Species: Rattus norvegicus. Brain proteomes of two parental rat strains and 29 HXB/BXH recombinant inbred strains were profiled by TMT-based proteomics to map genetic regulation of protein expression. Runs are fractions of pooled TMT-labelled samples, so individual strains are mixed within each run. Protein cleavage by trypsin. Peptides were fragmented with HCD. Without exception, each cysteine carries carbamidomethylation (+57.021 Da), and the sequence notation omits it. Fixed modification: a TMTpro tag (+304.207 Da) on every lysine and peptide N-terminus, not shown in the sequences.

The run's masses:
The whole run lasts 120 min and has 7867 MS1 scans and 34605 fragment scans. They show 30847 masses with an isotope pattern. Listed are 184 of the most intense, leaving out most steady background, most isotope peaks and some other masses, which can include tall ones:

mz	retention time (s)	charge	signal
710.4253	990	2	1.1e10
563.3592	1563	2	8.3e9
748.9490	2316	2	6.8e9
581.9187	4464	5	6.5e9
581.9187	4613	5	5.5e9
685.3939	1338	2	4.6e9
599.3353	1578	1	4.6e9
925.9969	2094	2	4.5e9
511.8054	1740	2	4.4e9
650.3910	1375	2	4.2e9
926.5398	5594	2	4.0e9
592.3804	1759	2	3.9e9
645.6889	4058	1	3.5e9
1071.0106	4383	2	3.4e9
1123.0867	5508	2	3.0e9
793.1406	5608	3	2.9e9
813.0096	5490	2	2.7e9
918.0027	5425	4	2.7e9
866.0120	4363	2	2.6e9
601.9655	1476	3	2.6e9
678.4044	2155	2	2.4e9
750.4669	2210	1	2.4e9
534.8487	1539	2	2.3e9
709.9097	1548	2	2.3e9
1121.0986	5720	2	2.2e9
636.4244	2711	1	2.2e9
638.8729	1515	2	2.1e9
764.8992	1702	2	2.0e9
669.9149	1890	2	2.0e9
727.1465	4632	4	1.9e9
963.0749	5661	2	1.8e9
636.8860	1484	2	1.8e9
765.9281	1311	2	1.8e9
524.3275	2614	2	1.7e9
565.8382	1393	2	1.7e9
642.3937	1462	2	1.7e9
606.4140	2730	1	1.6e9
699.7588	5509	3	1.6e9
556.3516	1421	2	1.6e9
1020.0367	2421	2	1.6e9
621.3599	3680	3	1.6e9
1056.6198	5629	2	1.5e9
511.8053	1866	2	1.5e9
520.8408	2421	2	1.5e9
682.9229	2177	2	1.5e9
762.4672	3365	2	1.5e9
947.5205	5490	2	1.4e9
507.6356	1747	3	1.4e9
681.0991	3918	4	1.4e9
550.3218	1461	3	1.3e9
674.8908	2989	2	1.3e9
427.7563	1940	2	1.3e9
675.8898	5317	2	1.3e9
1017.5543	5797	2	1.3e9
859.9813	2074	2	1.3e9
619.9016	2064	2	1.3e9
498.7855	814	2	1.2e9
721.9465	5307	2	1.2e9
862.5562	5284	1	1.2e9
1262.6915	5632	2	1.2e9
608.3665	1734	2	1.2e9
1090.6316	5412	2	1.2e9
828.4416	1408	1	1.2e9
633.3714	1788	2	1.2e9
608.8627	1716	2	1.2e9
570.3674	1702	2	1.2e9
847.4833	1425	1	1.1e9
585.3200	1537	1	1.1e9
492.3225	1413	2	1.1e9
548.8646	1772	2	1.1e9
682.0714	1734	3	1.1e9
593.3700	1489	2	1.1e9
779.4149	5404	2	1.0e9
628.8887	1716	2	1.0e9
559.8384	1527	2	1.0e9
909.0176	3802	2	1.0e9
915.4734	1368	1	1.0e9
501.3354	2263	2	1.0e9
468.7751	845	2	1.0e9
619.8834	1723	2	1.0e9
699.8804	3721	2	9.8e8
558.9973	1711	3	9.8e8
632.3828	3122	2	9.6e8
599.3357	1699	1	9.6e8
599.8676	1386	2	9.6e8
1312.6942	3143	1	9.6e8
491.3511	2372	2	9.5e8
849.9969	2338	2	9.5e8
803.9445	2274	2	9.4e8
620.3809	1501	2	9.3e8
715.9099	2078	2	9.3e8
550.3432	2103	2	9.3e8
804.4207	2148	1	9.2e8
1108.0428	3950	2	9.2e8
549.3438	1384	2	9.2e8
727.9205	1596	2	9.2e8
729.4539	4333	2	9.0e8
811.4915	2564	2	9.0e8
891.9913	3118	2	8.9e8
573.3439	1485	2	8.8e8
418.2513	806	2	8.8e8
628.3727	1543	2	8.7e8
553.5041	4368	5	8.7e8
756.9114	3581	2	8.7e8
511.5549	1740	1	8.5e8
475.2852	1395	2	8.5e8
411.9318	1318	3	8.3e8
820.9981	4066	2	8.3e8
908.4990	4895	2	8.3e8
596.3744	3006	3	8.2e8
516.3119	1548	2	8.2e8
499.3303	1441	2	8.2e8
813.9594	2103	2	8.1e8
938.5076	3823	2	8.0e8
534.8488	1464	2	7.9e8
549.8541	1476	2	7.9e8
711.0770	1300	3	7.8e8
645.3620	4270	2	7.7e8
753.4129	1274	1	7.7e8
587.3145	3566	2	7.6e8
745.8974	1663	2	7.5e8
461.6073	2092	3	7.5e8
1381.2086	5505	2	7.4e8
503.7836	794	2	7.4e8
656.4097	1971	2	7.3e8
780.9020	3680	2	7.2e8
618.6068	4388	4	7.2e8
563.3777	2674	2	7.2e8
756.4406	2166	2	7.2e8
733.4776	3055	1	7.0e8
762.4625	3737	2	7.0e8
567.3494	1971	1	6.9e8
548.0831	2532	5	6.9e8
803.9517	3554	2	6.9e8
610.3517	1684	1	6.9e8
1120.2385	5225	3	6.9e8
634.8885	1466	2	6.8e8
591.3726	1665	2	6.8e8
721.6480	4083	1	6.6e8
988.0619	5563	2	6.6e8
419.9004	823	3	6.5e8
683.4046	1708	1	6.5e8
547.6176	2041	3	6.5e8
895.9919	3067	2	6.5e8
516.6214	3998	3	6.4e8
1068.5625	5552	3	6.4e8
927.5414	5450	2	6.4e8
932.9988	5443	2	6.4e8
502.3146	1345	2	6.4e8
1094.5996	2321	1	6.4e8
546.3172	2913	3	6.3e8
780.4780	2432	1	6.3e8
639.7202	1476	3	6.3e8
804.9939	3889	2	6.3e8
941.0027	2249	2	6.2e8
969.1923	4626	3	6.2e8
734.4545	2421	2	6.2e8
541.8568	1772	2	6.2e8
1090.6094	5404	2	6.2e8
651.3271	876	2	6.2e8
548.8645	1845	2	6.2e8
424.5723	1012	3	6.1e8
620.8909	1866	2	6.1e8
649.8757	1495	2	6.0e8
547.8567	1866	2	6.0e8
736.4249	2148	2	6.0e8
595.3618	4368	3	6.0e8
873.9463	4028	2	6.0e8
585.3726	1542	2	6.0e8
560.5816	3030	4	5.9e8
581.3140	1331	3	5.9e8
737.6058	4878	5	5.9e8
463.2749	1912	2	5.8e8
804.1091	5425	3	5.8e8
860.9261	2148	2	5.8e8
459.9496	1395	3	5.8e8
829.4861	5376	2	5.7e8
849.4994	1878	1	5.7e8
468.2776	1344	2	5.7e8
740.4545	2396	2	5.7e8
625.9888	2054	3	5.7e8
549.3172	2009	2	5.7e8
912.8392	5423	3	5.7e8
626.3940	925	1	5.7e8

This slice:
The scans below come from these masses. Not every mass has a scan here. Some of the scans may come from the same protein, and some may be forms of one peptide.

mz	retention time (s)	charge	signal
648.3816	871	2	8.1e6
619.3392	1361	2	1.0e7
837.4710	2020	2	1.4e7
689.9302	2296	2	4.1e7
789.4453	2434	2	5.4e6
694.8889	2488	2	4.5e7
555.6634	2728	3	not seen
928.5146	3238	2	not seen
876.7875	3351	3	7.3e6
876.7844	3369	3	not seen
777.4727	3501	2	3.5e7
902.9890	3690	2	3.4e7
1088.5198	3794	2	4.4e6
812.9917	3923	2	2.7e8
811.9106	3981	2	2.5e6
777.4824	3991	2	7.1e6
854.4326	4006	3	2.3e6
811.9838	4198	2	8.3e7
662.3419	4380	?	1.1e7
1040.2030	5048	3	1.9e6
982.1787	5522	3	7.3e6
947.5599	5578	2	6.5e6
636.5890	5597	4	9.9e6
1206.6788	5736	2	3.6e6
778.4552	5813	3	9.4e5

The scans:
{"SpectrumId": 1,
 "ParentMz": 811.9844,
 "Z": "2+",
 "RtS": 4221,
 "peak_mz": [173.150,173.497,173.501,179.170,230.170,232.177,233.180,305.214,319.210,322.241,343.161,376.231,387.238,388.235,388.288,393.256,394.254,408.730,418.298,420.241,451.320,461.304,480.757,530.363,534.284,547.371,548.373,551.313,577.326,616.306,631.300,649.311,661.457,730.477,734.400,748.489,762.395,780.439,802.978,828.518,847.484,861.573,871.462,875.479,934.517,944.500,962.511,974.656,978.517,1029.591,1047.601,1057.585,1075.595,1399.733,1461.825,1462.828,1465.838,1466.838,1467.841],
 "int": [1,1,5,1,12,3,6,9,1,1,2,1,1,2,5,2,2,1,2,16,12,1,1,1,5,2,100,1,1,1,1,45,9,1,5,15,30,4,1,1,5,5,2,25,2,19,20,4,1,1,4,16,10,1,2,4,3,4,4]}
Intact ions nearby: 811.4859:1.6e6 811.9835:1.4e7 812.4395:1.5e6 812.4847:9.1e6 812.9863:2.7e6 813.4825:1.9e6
ID: DNDLISLPK
Reliability: 0.99
Runners-up: n/a
Source protein: Ras suppressor protein 1 (Rsu1, A0A8I5ZQM5)
Peak assignments: {"y1": 451.320, "y2": 548.373, "y3": 661.457, "y4": 748.489, "y5": 861.573, "y6": 974.656, "b1": 420.241, "b2": 534.284, "b3": 649.311, "b4": 762.395, "b5": 875.479, "b6": 962.511, "b7": 1075.595, "y2-H2O": 530.363, "y4-H2O": 730.477, "b3-H2O": 631.300, "b6-H2O": 944.500, "b7-H2O": 1057.585, "a4": 734.400, "a5": 847.484, "a6": 934.517, "a7": 1047.601, "parent-H2O++": 802.978, "internal NDL": 343.161, "whole tag": 305.214}

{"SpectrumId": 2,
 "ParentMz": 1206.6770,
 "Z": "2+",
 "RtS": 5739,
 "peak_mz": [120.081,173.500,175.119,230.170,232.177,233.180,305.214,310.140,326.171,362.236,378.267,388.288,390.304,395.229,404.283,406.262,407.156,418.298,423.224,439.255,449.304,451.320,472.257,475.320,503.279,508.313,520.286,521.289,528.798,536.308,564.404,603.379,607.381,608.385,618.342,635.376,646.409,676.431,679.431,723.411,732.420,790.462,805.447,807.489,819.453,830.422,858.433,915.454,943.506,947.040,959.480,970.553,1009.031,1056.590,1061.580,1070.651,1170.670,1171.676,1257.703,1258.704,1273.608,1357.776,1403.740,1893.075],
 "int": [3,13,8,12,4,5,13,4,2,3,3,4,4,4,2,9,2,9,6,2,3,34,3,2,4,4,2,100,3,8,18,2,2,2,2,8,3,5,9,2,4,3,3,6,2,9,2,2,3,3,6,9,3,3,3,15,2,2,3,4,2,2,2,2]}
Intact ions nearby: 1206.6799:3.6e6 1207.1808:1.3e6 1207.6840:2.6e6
ID: TDPPDLLVSTVYQDIK
Reliability: 0.99
Runners-up: n/a
Source protein: Apical junction component 1 homolog (Ajm1, D3ZTF0)
Peak assignments: {"y1": 451.320, "y2": 564.404, "y3": 679.431, "y4": 807.489, "y5": 970.553, "y7": 1170.670, "y8": 1257.703, "b1": 406.262, "b2": 521.289, "b3": 618.342, "b5": 830.422, "b6": 943.506, "b7": 1056.590, "y4-NH3": 790.462, "b2-H2O": 503.279, "a1": 378.267, "internal DPP": 310.140, "internal PDL": 326.171, "internal YQD": 407.156, "internal PPDL": 423.224, "internal PDLL": 439.255, "internal PPDLL": 536.308, "internal PPDLLV": 635.376, "whole tag": 305.214, "y7 M+1": 1171.676, "y8 M+1": 1258.704}

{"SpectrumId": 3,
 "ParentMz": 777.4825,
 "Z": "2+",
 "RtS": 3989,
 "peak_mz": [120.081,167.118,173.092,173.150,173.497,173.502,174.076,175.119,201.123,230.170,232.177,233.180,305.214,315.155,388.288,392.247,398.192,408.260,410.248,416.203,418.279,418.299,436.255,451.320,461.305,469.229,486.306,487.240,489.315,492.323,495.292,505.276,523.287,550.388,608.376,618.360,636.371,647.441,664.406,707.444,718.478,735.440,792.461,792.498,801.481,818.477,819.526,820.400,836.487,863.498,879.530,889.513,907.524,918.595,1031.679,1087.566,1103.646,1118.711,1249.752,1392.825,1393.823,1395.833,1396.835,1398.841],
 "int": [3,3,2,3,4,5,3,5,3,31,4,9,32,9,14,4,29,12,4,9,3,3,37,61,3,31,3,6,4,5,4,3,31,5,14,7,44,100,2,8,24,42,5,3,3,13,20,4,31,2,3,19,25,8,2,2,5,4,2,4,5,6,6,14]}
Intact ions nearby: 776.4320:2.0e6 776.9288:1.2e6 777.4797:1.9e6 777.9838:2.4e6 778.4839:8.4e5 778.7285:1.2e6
ID: MSLVTAPVK
Reliability: 0.99
Runners-up: n/a
Source protein: Reticulon-1 (Rtn1, Q64548)
Peak assignments: {"y1": 451.320, "y2": 550.388, "y3": 647.441, "y4": 718.478, "y5": 819.526, "y6": 918.595, "y7": 1031.679, "y8": 1118.711, "b1": 436.255, "b2": 523.287, "b3": 636.371, "b4": 735.440, "b5": 836.487, "b6": 907.524, "b8": 1103.646, "b2-H2O": 505.276, "b3-H2O": 618.360, "b5-H2O": 818.477, "b6-H2O": 889.513, "a1": 408.260, "a2": 495.292, "a3": 608.376, "a4": 707.444, "a6": 879.530, "internal TA": 173.092, "internal SL": 201.123, "whole tag": 305.214}

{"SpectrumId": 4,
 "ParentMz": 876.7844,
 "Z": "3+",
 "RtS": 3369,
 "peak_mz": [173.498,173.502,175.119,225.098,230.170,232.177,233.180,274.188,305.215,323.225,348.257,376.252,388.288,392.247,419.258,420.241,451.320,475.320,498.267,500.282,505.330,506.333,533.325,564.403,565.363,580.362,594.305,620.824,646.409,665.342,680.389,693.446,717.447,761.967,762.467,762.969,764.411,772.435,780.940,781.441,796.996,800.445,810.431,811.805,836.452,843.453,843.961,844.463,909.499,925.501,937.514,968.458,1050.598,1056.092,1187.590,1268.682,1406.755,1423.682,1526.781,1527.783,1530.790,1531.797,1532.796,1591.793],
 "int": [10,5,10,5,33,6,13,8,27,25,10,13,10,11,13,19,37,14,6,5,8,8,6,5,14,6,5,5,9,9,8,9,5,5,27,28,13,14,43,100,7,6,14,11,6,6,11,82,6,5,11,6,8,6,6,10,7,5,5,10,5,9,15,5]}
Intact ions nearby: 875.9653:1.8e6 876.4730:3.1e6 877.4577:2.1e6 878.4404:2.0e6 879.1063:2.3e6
ID: SSDAVSETSSVSHIEDLEK
Reliability: 0.90
Runners-up: n/a
Source protein: Pyridoxal-dependent decarboxylase domain-containing protein 1 (Pdxdc1, A0A1W2Q6L1)
Peak assignments: {"y1": 451.320, "y2": 580.362, "y3": 693.446, "y5": 937.514, "y6": 1050.598, "b1": 392.247, "b3": 594.305, "b4": 665.342, "b5": 764.411, "b16++": 968.458, "y11-NH3": 1530.790, "b12-H2O": 1423.682, "whole tag": 305.215, "y11-NH3 M+1": 1531.797, "y11-NH3 M+2": 1532.796}

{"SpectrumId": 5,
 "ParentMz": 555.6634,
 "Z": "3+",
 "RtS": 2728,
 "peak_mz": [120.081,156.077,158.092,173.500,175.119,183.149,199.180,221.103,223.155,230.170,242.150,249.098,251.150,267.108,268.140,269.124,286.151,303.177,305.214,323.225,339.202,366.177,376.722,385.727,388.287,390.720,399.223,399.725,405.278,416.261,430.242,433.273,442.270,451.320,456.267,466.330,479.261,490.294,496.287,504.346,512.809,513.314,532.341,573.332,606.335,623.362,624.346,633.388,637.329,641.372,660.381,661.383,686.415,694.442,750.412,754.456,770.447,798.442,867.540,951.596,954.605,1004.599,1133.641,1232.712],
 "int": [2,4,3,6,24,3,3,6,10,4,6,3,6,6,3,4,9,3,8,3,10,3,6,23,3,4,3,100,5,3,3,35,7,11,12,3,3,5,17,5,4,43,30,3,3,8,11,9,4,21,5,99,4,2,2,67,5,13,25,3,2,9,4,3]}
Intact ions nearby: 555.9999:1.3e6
ID: QVEHIIQPLQR
Reliability: 0.99
Runners-up: n/a
Source protein: Spectrin repeat containing nuclear envelope protein 1 (Syne1, A0ABK0LEP2)
Peak assignments: {"y1": 175.119, "y2": 303.177, "y3": 416.261, "y4": 513.314, "y5": 641.372, "y6": 754.456, "y7": 867.540, "y8": 1004.599, "y9": 1133.641, "y10": 1232.712, "b1": 433.273, "b2": 532.341, "b3": 661.383, "b4": 798.442, "b4++": 399.725, "b5++": 456.267, "b6++": 512.809, "y1-NH3": 158.092, "y2-NH3": 286.151, "y4-NH3": 496.287, "y5-NH3": 624.346, "b4-H2O++": 390.720, "a1": 405.278, "a2": 504.346, "a3": 633.388, "a4": 770.447, "internal HI-CO": 223.155, "internal IQ": 242.150, "internal EH-H2O": 249.098, "internal HI": 251.150, "internal EH": 267.108, "internal IQP": 339.202, "internal VEH": 366.177, "internal VEHI": 479.261, "whole tag": 305.214}

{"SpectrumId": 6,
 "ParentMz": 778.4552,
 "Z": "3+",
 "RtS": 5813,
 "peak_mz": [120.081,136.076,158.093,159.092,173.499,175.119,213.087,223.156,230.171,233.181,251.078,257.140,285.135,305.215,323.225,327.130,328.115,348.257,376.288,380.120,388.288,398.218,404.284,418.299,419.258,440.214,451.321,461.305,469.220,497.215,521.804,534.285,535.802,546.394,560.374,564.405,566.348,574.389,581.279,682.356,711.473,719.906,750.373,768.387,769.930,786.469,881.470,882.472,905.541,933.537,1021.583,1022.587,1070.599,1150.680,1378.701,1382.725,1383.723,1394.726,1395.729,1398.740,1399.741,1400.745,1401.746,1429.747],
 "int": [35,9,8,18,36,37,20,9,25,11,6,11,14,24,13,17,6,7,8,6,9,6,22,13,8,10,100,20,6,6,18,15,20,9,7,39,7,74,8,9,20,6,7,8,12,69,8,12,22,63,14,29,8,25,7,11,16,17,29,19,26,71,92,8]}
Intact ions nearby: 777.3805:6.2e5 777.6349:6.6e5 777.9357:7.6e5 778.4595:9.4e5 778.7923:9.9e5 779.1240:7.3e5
ID: VGLPDFHIPDNLFLK
Reliability: 0.99
Runners-up: n/a
Source protein: Apolipoprotein B-100 (Apob, Q7TMA5)
Peak assignments: {"y1": 451.321, "y2": 564.405, "y3": 711.473, "y7": 1150.680, "b1": 404.284, "b2": 461.305, "b3": 574.389, "b5": 786.469, "b6": 933.537, "b7": 1070.599, "b7++": 535.802, "a1": 376.288, "a3": 546.394, "a6": 905.541, "internal PDN": 327.130, "internal FHI": 398.218, "internal IPDN": 440.214, "internal PDFH": 497.215, "immonium F": 120.081, "whole tag": 305.215}

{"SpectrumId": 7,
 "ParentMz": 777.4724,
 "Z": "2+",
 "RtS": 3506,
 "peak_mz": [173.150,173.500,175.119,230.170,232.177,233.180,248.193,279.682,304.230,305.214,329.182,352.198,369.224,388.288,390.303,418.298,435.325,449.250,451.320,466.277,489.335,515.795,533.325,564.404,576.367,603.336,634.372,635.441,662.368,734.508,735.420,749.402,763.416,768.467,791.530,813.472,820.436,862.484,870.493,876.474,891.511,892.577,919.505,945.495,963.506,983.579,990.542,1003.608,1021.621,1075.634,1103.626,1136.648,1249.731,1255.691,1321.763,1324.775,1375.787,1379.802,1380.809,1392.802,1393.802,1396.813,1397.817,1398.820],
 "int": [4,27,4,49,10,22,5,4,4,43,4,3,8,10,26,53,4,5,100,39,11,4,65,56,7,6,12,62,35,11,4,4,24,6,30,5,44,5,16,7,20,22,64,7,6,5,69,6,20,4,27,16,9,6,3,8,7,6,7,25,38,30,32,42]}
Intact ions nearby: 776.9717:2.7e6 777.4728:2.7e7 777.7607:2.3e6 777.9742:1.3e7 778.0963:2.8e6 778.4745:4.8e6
ID: LDETGVALK
Reliability: 0.99
Runners-up: n/a
Source protein: DNA topoisomerase 2 (Top2b, A0A8I5Y7L4)
Peak assignments: {"y1": 451.320, "y2": 564.404, "y3": 635.441, "y4": 734.508, "y5": 791.530, "y6": 892.577, "y7": 1021.621, "y8": 1136.648, "b1": 418.298, "b2": 533.325, "b3": 662.368, "b4": 763.416, "b5": 820.436, "b6": 919.505, "b7": 990.542, "b8": 1103.626, "y7-H2O": 1003.608, "a1": 390.303, "a3": 634.372, "a4": 735.420, "a6": 891.511, "a8": 1075.634, "parent-H2O++": 768.467, "internal TGVA": 329.182, "whole tag": 305.214}
Likely interfering peptide: LASQGDSIGSQLGPIHPPPR [z=3] - y1 175.119, y3 369.224, y4 466.277, b2 489.335, b3 576.367, y5 603.336, y7 813.472, y8 870.493, b6 876.474, b7 963.506, y9 983.579, y12 1255.691

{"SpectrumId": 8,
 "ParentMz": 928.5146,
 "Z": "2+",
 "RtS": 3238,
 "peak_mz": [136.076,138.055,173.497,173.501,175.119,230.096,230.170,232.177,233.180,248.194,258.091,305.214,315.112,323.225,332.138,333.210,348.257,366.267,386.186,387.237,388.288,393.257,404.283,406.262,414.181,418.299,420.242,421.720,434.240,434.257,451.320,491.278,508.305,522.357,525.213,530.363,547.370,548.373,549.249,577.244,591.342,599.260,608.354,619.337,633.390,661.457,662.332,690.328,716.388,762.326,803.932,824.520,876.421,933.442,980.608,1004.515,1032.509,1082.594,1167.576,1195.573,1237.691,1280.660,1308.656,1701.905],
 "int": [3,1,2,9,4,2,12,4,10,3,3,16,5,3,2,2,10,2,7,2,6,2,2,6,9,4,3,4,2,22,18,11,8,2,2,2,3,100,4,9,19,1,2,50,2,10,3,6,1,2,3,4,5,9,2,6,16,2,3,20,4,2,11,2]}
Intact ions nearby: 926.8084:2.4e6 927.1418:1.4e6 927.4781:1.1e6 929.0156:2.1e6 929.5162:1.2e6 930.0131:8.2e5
ID: EGQPCGVYIPK
Reliability: 0.99
Runners-up: n/a
Source protein: Insulin-like growth factor-binding protein 6 (Igfbp6, P35572)
Peak assignments: {"y1": 451.320, "y2": 548.373, "y3": 661.457, "y4": 824.520, "y6": 980.608, "y8": 1237.691, "b1": 434.257, "b2": 491.278, "b3": 619.337, "b4": 716.388, "b5": 876.421, "b6": 933.442, "b7": 1032.509, "b8": 1195.573, "b9": 1308.656, "y2-H2O": 530.363, "a1": 406.262, "a3": 591.342, "a7": 1004.515, "a8": 1167.576, "a9": 1280.660, "internal PC-CO": 230.096, "internal PC": 258.091, "internal PCG": 315.112, "internal PCGV": 414.181, "internal PCGVY": 577.244, "internal PCGVYI": 690.328, "immonium Y": 136.076, "whole tag": 305.214}

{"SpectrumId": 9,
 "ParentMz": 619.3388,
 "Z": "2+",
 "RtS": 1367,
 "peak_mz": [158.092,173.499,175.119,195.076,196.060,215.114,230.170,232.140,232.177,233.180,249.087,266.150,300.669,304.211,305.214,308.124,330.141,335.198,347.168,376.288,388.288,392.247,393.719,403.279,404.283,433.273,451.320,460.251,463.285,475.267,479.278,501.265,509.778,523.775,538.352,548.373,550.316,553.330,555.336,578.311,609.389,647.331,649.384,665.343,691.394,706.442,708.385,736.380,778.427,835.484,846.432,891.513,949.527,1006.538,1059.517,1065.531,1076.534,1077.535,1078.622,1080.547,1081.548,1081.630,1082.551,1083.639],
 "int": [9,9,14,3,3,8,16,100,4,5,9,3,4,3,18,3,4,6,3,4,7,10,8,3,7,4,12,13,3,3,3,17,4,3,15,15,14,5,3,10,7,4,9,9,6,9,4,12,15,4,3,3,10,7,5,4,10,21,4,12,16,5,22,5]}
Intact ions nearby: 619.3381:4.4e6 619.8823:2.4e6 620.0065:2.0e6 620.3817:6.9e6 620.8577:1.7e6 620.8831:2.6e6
ID: SSAVELDGR
Reliability: 0.99
Runners-up: n/a
Source protein: Multiple PDZ domain protein (Mpdz, O55164)
Peak assignments: {"y1": 175.119, "y2": 232.140, "y3": 347.168, "y4": 460.251, "y8": 846.432, "b1": 392.247, "b2": 479.278, "b3": 550.316, "b4": 649.384, "b5": 778.427, "b6": 891.513, "b7": 1006.538, "y1-NH3": 158.092, "y2-NH3": 215.114, "y3-NH3": 330.141, "whole tag": 305.214}

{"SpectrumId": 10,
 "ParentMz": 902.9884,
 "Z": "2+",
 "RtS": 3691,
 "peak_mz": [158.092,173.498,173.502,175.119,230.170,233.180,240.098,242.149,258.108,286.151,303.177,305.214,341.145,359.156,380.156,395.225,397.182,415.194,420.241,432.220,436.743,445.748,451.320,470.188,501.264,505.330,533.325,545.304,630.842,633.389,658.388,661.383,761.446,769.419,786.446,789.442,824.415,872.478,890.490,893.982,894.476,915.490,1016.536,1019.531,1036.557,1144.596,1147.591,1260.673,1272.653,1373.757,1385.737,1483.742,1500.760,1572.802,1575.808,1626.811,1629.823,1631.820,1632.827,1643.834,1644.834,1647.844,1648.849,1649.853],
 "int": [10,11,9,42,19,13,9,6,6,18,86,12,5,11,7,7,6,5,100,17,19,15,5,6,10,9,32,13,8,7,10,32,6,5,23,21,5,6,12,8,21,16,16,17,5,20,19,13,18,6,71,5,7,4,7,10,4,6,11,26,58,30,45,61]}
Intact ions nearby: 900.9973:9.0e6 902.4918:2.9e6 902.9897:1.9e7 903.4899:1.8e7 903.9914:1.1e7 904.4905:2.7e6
ID: DIQQTEQLIEQR
Reliability: 0.99
Runners-up: n/a
Source protein: Spectrin repeat containing nuclear envelope protein 1 (Syne1, A0ABK0LEP2)
Peak assignments: {"y1": 175.119, "y2": 303.177, "y3": 432.220, "y4": 545.304, "y5": 658.388, "y6": 786.446, "y7": 915.490, "y8": 1016.536, "y9": 1144.596, "y10": 1272.653, "y11": 1385.737, "b1": 420.241, "b2": 533.325, "b3": 661.383, "b4": 789.442, "b5": 890.490, "b6": 1019.531, "b7": 1147.591, "b8": 1260.673, "b9": 1373.757, "y1-NH3": 158.092, "y2-NH3": 286.151, "y3-NH3": 415.194, "y6-NH3": 769.419, "b5-H2O": 872.478, "a2": 505.330, "a3": 633.389, "a4": 761.446, "parent-H2O++": 893.982, "parent-NH3++": 894.476, "internal EQ-H2O": 240.098, "internal IQ": 242.149, "internal EQ": 258.108, "internal QTE-H2O": 341.145, "internal QTE": 359.156, "whole tag": 305.214}

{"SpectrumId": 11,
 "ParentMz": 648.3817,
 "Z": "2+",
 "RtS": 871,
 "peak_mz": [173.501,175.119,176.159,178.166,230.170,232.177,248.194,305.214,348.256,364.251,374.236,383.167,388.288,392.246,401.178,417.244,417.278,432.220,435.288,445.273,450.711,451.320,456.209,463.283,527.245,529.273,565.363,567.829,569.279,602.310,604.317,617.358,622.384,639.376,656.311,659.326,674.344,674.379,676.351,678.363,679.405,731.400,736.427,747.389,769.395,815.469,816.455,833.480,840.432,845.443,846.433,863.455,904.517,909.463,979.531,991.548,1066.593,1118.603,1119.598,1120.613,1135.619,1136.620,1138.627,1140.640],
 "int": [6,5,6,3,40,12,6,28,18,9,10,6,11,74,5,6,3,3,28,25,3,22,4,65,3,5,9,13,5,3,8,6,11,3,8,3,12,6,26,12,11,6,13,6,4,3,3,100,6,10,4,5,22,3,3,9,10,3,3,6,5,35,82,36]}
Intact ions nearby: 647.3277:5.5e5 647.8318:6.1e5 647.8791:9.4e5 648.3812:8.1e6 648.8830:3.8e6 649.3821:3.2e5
ID: SAPGGGNK
Reliability: 0.99
Runners-up: n/a
Source protein: Nucleophosmin (Npm1, P13084)
Peak assignments: {"y1": 451.320, "y2": 565.363, "y3": 622.384, "y4": 679.405, "y5": 736.427, "y6": 833.480, "y6++": 417.244, "y7": 904.517, "b1": 392.246, "b2": 463.283, "b4": 617.358, "b5": 674.379, "b6": 731.400, "b7": 845.443, "y6-NH3": 816.455, "b2-H2O": 445.273, "a1": 364.251, "a2": 435.288, "parent-H2O++": 639.376, "internal PGGGN": 383.167, "whole tag": 305.214}

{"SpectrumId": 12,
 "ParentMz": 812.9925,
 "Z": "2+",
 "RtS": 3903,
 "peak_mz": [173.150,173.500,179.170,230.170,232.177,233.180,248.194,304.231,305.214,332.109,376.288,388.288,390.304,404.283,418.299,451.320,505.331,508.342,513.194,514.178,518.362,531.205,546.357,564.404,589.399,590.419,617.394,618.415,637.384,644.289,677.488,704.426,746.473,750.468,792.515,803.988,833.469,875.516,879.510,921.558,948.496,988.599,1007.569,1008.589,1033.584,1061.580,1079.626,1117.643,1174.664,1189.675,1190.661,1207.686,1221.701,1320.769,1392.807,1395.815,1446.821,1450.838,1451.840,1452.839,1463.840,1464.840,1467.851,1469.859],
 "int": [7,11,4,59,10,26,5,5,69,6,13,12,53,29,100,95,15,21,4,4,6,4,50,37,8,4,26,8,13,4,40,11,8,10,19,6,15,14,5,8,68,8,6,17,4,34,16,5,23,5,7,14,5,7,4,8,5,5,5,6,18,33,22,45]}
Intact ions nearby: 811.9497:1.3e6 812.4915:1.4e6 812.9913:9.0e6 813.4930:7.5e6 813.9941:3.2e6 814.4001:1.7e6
ID: VTIQEIEGK
Reliability: 0.99
Runners-up: n/a
Source protein: Spectrin repeat containing nuclear envelope protein 1 (Syne1, A0ABK0LEP2)
Peak assignments: {"y1": 451.320, "y2": 508.342, "y3": 637.384, "y4": 750.468, "y5": 879.510, "y6": 1007.569, "y8": 1221.701, "b1": 404.283, "b2": 505.331, "b3": 618.415, "b4": 746.473, "b5": 875.516, "b6": 988.599, "b7": 1117.643, "b8": 1174.664, "a1": 376.288, "a3": 590.419, "parent-H2O++": 803.988, "whole tag": 305.214}

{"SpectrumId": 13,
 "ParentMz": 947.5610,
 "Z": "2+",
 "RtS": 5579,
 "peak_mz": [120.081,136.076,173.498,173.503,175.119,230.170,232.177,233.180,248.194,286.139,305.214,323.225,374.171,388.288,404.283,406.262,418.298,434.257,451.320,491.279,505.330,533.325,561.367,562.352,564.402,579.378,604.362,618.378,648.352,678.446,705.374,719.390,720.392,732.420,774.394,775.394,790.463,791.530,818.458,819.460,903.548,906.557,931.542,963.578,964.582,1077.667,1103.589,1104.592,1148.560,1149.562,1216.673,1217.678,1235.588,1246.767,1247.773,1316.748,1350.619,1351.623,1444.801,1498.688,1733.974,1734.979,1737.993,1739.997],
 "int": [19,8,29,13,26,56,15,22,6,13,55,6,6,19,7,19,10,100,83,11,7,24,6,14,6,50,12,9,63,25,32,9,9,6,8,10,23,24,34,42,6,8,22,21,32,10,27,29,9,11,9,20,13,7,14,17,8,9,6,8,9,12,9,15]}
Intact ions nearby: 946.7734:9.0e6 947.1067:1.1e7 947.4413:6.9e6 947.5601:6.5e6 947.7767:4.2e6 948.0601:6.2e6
ID: EVDGLIGDLVQK
Reliability: 0.99
Runners-up: n/a
Source protein: bis(5'-adenosyl)-triphosphatase (Enpp4, A0ABK0LW61)
Peak assignments: {"y1": 451.320, "y2": 579.378, "y3": 678.446, "y4": 791.530, "y5": 906.557, "y6": 963.578, "y9": 1246.767, "b1": 434.257, "b2": 533.325, "b3": 648.352, "b4": 705.374, "b5": 818.458, "b6": 931.542, "b8": 1103.589, "b9": 1216.673, "y2-H2O": 561.367, "y2-NH3": 562.352, "a1": 406.262, "a2": 505.330, "a5": 790.463, "a6": 903.548, "internal DGL": 286.139, "whole tag": 305.214, "b8 M+1": 1104.592}

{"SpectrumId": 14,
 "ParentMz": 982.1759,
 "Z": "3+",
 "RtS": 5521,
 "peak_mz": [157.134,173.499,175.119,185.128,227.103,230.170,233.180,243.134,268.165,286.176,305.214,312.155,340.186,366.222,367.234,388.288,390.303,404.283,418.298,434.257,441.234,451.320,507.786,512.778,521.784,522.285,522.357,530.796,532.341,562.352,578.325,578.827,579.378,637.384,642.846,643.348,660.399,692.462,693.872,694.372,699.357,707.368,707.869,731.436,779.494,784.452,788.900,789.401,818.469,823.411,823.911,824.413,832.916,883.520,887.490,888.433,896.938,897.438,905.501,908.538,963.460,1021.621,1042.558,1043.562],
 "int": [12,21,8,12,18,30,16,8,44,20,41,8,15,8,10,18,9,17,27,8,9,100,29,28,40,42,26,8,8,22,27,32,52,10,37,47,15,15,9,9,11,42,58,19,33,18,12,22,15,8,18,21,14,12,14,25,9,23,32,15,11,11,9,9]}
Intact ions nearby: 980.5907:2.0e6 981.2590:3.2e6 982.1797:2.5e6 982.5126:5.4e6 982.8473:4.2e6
ID: LNQASSHLEEYSEMLESIQK
Reliability: 0.99
Runners-up: n/a
Source protein: Spectrin repeat containing nuclear envelope protein 1 (Syne1, A0ABK0LEP2)
Peak assignments: {"y1": 451.320, "y2": 579.378, "y3": 692.462, "y4": 779.494, "y5": 908.538, "y6": 1021.621, "b1": 418.298, "b2": 532.341, "b3": 660.399, "b4": 731.436, "b5": 818.469, "b6": 905.501, "b7": 1042.558, "b7++": 521.784, "b8++": 578.325, "b9++": 642.846, "b10++": 707.368, "b11++": 788.900, "b13++": 896.938, "y2-NH3": 562.352, "b6-H2O": 887.490, "b7-H2O++": 512.778, "b12-H2O++": 823.411, "a1": 390.303, "internal LE": 243.134, "whole tag": 305.214, "b7++ M+1": 522.285, "b8++ M+1": 578.827, "b9++ M+1": 643.348, "b10++ M+1": 707.869, "b11++ M+1": 789.401, "b7 M+1": 1043.562}

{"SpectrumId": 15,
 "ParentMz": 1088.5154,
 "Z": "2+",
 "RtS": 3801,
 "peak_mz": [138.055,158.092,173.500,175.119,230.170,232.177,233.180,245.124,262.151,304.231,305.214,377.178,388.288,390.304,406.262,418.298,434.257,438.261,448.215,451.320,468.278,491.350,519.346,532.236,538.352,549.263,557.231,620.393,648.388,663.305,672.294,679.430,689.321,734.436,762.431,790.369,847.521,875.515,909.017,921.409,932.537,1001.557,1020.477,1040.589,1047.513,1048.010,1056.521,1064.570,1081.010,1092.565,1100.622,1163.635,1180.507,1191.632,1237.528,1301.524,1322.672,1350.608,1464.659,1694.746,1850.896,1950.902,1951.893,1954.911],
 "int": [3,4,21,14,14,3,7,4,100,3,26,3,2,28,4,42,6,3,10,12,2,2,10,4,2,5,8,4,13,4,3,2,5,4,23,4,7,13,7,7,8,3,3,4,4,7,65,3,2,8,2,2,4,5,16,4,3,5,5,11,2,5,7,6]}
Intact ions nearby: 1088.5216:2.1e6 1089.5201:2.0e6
ID: ITENIGCVMTGM[Oxidation]TADSR
Reliability: 0.70
Runners-up: ITENIGCVM[Oxidation]TGMTADSR, probability 0.20
Source protein: Proteasome subunit alpha type-6 (Psma6, P60901)
Peak assignments, taking the likeliest candidate: {"y1": 175.119, "y2": 262.151, "y3": 377.178, "y4": 448.215, "y5": 549.263, "y12": 1301.524, "b1": 418.298, "b2": 519.346, "b3": 648.388, "b4": 762.431, "b5": 875.515, "b6": 932.537, "b7": 1092.565, "b8": 1191.632, "b9": 1322.672, "y1-NH3": 158.092, "y2-NH3": 245.124, "y5-NH3": 532.236, "y7-CH4SO": 689.321, "y8-CH4SO": 790.369, "y9-CH4SO": 921.409, "y10-CH4SO": 1020.477, "y11-CH4SO": 1180.507, "y12-CH4SO": 1237.528, "y13-CH4SO": 1350.608, "y14-CH4SO": 1464.659, "y16-CH4SO": 1694.746, "b15-CH4SO": 1850.896, "a1": 390.304, "a2": 491.350, "a3": 620.393, "a4": 734.436, "a5": 847.521, "a7": 1064.570, "a8": 1163.635, "parent-CH4SO++": 1056.521, "whole tag": 305.214}

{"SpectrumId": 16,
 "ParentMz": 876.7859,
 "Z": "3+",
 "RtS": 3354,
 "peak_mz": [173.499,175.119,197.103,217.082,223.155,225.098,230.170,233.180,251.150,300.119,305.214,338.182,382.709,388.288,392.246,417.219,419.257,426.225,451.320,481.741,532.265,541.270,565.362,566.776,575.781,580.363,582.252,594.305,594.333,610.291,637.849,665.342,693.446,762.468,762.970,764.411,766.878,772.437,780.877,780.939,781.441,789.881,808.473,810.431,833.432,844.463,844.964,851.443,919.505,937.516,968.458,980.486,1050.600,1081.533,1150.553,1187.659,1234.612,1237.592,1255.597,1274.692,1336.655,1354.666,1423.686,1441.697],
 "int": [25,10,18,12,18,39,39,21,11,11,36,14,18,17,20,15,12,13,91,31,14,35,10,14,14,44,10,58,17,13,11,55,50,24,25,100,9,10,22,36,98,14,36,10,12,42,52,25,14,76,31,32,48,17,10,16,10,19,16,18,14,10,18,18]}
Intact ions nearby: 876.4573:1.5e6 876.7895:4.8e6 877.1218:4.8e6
Same precursor as scan 4 and at about the same time. Recurring here: that scan's b4, b5, b16++, y1, y2, y3, y5 and y6.
ID: SSDAVSETSSVSHIEDLEK
Reliability: 0.99
Runners-up: n/a
Source protein: Pyridoxal-dependent decarboxylase domain-containing protein 1 (Pdxdc1, A0A1W2Q6L1)
Peak assignments: {"y1": 451.320, "y2": 580.363, "y3": 693.446, "y4": 808.473, "y5": 937.516, "y6": 1050.600, "y7": 1187.659, "y7++": 594.333, "y8": 1274.692, "y8++": 637.849, "b1": 392.246, "b3": 594.305, "b4": 665.342, "b5": 764.411, "b6": 851.443, "b7": 980.486, "b8": 1081.533, "b10": 1255.597, "b11": 1354.666, "b12": 1441.697, "b13++": 789.881, "b16++": 968.458, "y5-H2O": 919.505, "b6-H2O": 833.432, "b9-H2O": 1150.553, "b10-H2O": 1237.592, "b11-H2O": 1336.655, "b12-H2O": 1423.686, "b13-H2O++": 780.877, "internal SH-CO": 197.103, "internal SE": 217.082, "internal HI-CO": 223.155, "internal SH": 225.098, "internal HI": 251.150, "internal SHI": 338.182, "whole tag": 305.214}

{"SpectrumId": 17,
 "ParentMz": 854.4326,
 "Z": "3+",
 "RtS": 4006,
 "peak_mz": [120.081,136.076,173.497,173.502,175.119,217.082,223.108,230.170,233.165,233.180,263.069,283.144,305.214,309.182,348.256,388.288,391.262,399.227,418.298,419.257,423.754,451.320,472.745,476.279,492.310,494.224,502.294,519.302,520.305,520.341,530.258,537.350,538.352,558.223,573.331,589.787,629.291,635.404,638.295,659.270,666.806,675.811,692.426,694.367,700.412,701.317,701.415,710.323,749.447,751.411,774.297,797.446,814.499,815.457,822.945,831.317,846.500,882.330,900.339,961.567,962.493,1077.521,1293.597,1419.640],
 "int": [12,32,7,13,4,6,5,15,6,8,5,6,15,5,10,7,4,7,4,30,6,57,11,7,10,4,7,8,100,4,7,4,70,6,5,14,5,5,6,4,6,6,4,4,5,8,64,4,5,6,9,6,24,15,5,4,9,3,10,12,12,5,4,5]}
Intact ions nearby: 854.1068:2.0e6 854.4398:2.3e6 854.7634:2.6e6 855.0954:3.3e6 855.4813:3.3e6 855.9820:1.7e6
ID: NTPPTM[Oxidation]DTDGSYFLYSK
Reliability: 0.99
Runners-up: n/a
Source protein: Ig gamma-2A chain C region (Igg-2a, P20760) (or a close relative)
Peak assignments: {"y1": 451.320, "y2": 538.352, "y3": 701.415, "y4": 814.499, "y5": 961.567, "b1": 419.257, "b2": 520.305, "b5": 815.457, "b6": 962.493, "b7": 1077.521, "b9": 1293.597, "y2-H2O": 520.341, "b2-H2O": 502.294, "b5-H2O": 797.446, "b11-H2O": 1419.640, "a1": 391.262, "a2": 492.310, "internal DT": 217.082, "internal M[Oxidation]D": 263.069, "internal PPTM[Oxidation]D": 558.223, "internal PPTM[Oxidation]DT": 659.270, "immonium F": 120.081, "immonium Y": 136.076, "whole tag": 305.214}

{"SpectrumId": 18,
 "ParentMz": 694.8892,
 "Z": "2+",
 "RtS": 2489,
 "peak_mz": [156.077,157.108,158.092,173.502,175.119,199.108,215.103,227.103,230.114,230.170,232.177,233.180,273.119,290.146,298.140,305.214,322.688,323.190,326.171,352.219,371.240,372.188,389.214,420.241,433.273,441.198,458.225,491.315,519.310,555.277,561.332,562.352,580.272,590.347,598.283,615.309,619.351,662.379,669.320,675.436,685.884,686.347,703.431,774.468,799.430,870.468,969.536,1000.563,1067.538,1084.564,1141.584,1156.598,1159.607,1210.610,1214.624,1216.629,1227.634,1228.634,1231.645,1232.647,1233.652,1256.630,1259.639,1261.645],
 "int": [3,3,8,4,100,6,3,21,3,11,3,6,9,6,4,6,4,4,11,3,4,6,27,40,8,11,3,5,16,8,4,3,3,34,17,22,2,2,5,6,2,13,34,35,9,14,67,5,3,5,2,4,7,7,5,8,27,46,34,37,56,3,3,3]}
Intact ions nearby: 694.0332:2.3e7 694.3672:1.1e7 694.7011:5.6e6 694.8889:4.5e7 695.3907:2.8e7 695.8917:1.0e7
ID: DVALAPEVDR
Reliability: 0.99
Runners-up: n/a
Source protein: Spectrin repeat containing nuclear envelope protein 1 (Syne1, A0ABK0LEP2)
Peak assignments: {"y1": 175.119, "y2": 290.146, "y3": 389.214, "y5": 615.309, "y6": 686.347, "y7": 799.430, "y8": 870.468, "y9": 969.536, "b1": 420.241, "b2": 519.310, "b3": 590.347, "b4": 703.431, "b5": 774.468, "b7": 1000.563, "y1-H2O": 157.108, "y1-NH3": 158.092, "y2-NH3": 273.119, "y3-NH3": 372.188, "y5-NH3": 598.283, "y6-NH3": 669.320, "a2": 491.315, "a3": 562.352, "a4": 675.436, "parent-H2O++": 685.884, "internal PE-CO": 199.108, "internal VD": 215.103, "internal PE": 227.103, "internal APE": 298.140, "internal PEV": 326.171, "internal PEVD": 441.198, "whole tag": 305.214}

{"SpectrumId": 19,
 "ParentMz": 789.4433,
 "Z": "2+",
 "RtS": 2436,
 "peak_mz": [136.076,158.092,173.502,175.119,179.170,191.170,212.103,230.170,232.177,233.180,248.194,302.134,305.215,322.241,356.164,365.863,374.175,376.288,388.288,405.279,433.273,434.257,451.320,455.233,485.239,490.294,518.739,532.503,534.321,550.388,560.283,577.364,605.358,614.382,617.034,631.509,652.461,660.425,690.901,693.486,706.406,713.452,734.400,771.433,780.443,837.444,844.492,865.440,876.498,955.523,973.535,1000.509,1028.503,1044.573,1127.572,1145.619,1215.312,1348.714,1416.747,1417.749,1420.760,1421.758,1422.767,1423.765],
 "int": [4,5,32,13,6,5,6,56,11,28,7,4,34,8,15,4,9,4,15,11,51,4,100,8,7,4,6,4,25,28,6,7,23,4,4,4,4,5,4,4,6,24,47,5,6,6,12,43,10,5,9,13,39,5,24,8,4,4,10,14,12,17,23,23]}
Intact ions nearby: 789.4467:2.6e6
ID: QTAEMYVK
Reliability: 0.99
Runners-up: n/a
Source protein: Spectrin repeat containing nuclear envelope protein 1 (Syne1, A0ABK0LEP2)
Peak assignments: {"y1": 451.320, "y2": 550.388, "y3": 713.452, "y4": 844.492, "y5": 973.535, "y6": 1044.573, "y7": 1145.619, "b1": 433.273, "b2": 534.321, "b3": 605.358, "b4": 734.400, "b5": 865.440, "b6": 1028.503, "b7": 1127.572, "y5-H2O": 955.523, "a1": 405.279, "a3": 577.364, "a4": 706.406, "a5": 837.444, "a6": 1000.509, "parent-H2O++": 780.443, "internal TAE": 302.134, "immonium Y": 136.076, "whole tag": 305.215}

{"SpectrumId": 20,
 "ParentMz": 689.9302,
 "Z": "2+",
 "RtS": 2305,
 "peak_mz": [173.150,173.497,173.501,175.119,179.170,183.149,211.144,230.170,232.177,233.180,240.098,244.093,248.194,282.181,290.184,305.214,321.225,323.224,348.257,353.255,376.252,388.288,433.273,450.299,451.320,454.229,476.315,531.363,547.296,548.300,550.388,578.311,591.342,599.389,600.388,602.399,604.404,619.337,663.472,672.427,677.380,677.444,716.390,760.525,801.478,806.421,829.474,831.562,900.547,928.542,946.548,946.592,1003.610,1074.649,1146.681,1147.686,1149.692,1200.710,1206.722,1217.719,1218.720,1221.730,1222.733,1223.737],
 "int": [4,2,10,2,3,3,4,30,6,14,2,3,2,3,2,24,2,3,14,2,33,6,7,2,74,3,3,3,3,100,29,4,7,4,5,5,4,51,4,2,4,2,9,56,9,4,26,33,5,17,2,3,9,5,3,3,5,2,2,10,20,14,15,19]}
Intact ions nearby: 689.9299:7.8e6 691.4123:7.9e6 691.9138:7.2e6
ID: AGDAPLVK
Reliability: 0.99
Runners-up: n/a
Source protein: Protocadherin 9 (Pcdh9, A0A8I5ZK96)
Peak assignments: {"y1": 451.320, "y2": 550.388, "y3": 663.472, "y4": 760.525, "y5": 831.562, "y6": 946.592, "y7": 1003.610, "b1": 376.252, "b2": 433.273, "b3": 548.300, "b4": 619.337, "b5": 716.390, "b6": 829.474, "b7": 928.542, "a1": 348.257, "a4": 591.342, "a6": 801.478, "a7": 900.547, "internal PL-CO": 183.149, "internal PL": 211.144, "internal GDA": 244.093, "internal APL": 282.181, "whole tag": 305.214}

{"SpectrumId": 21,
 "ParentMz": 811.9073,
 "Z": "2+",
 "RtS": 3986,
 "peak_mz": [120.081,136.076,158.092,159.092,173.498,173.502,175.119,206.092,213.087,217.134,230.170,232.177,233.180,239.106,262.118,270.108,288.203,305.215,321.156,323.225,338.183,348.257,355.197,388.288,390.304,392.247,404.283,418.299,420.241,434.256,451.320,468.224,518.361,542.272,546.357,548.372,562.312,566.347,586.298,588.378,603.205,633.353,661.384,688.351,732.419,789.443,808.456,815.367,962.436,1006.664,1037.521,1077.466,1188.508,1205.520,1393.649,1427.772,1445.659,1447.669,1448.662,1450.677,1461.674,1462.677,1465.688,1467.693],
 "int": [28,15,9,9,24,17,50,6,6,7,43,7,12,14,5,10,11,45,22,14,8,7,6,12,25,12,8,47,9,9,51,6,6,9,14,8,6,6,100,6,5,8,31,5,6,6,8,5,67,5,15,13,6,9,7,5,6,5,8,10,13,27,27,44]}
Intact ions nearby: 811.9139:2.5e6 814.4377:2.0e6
ID: IQDFNDTFYR
Reliability: 0.99
Runners-up: n/a
Source protein: NEDD8-activating enzyme E1 catalytic subunit (Uba3, Q99MI7)
Peak assignments: {"y1": 175.119, "y2": 338.183, "y4": 586.298, "y6": 815.367, "y7": 962.436, "y8": 1077.466, "y9": 1205.520, "b1": 418.299, "b2": 546.357, "b3": 661.384, "b4": 808.456, "b6": 1037.521, "y1-NH3": 158.092, "y2-NH3": 321.156, "y3-NH3": 468.224, "a1": 390.304, "a2": 518.361, "internal FN": 262.118, "immonium F": 120.081, "immonium Y": 136.076, "whole tag": 305.215}

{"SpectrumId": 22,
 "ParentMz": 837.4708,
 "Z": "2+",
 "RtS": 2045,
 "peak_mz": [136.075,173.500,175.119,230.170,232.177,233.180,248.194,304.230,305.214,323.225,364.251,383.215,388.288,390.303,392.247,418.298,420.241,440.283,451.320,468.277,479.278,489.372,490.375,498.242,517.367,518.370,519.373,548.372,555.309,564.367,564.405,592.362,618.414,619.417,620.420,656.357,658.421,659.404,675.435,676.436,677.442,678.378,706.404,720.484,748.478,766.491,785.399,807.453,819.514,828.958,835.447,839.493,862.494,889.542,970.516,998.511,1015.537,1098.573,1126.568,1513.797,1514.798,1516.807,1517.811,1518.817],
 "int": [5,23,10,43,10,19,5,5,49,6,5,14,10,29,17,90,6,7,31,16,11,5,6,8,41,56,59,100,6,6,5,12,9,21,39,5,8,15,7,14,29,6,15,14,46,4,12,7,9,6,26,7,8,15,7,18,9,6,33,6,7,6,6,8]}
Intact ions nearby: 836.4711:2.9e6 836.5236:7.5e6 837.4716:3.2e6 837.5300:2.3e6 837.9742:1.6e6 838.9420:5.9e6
ID: SSLNEYQPK
Reliability: 0.99
Runners-up: n/a
Source protein: Spectrin repeat containing nuclear envelope protein 1 (Syne1, A0ABK0LEP2)
Peak assignments: {"y1": 451.320, "y2": 548.372, "y3": 676.436, "y4": 839.493, "b1": 392.247, "b2": 479.278, "b3": 592.362, "b4": 706.404, "b5": 835.447, "b6": 998.511, "b7": 1126.568, "y3-H2O": 658.421, "y3-NH3": 659.404, "a1": 364.251, "a3": 564.367, "a5": 807.453, "a6": 970.516, "a7": 1098.573, "parent-NH3++": 828.958, "immonium Y": 136.075, "whole tag": 305.214}

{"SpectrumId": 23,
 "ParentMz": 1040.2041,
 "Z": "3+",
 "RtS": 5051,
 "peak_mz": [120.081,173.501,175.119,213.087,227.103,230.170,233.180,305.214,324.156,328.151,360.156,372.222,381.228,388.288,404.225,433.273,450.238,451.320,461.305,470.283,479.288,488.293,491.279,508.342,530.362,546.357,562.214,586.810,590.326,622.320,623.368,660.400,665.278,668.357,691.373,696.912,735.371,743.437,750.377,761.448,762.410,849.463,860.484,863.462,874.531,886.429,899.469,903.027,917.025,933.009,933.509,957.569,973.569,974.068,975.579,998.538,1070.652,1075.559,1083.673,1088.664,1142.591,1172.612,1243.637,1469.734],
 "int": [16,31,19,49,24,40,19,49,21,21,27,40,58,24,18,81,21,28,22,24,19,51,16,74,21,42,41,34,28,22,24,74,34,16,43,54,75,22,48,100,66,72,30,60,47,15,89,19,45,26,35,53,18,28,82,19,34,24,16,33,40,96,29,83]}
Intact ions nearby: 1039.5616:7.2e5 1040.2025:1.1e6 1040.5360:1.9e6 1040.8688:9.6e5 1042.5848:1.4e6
ID: QLNTITLPDFSDPETGSVHATSVAASR
Reliability: 0.99
Runners-up: n/a
Source protein: Tetratricopeptide repeat domain 7B (Ttc7b, A0A0G2JXJ6)
Peak assignments: {"y1": 175.119, "y4": 404.225, "y6": 590.326, "y7": 691.373, "y8": 762.410, "y9": 899.469, "y9++": 450.238, "y10": 998.538, "y12": 1142.591, "y13": 1243.637, "y13++": 622.320, "y15": 1469.734, "y15++": 735.371, "b1": 433.273, "b2": 546.357, "b3": 660.400, "b4": 761.448, "b5": 874.531, "b6": 975.579, "b7": 1088.664, "b4-H2O": 743.437, "b6-H2O": 957.569, "b7-H2O": 1070.652, "internal PD": 213.087, "internal PE": 227.103, "internal PET": 328.151, "internal PDF": 360.156, "internal PDFSD": 562.214, "immonium F": 120.081, "whole tag": 305.214}

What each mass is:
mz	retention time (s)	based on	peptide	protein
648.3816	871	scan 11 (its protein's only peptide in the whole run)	SAPGGGNK	Npm1 (rests on one peptide)
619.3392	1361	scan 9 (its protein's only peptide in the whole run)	SSAVELDGR	Mpdz (rests on one peptide)
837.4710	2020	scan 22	SSLNEYQPK	Syne1
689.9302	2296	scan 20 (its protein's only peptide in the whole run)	AGDAPLVK	Pcdh9 (rests on one peptide)
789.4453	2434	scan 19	QTAEMYVK	Syne1
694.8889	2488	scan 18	DVALAPEVDR	Syne1
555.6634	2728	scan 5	QVEHIIQPLQR	Syne1
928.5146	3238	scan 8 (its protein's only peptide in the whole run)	EGQPCGVYIPK	Igfbp6 (rests on one peptide)
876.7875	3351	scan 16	SSDAVSETSSVSHIEDLEK	Pdxdc1
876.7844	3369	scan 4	SSDAVSETSSVSHIEDLEK	Pdxdc1
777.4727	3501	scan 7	LDETGVALK	Top2b
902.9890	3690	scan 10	DIQQTEQLIEQR	Syne1
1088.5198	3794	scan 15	ITENIGCVMTGM[Oxidation]TADSR (site uncertain)	Psma6
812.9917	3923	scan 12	VTIQEIEGK	Syne1
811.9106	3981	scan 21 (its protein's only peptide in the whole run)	IQDFNDTFYR	Uba3 (rests on one peptide)
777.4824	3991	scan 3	MSLVTAPVK	Rtn1
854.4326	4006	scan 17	NTPPTM[Oxidation]DTDGSYFLYSK	Igg-2a (or a close relative)
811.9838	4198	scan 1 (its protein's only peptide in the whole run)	DNDLISLPK	Rsu1 (rests on one peptide)
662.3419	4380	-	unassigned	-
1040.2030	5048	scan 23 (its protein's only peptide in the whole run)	QLNTITLPDFSDPETGSVHATSVAASR	Ttc7b (rests on one peptide)
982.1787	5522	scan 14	LNQASSHLEEYSEMLESIQK	Syne1
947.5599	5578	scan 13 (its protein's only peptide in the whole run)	EVDGLIGDLVQK	Enpp4 (rests on one peptide)
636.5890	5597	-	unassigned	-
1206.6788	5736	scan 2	TDPPDLLVSTVYQDIK	Ajm1
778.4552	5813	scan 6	VGLPDFHIPDNLFLK	Apob

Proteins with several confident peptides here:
- Scans 5, 10, 12, 14, 18, 19 and 22: 7 peptides of Spectrin repeat containing nuclear envelope protein 1 (Syne1, A0ABK0LEP2). These scans cover residues 354-364, 555-562, 1476-1484, 2037-2046, 4098-4109, 5510-5529 and 6740-6748 of its 8820 residues.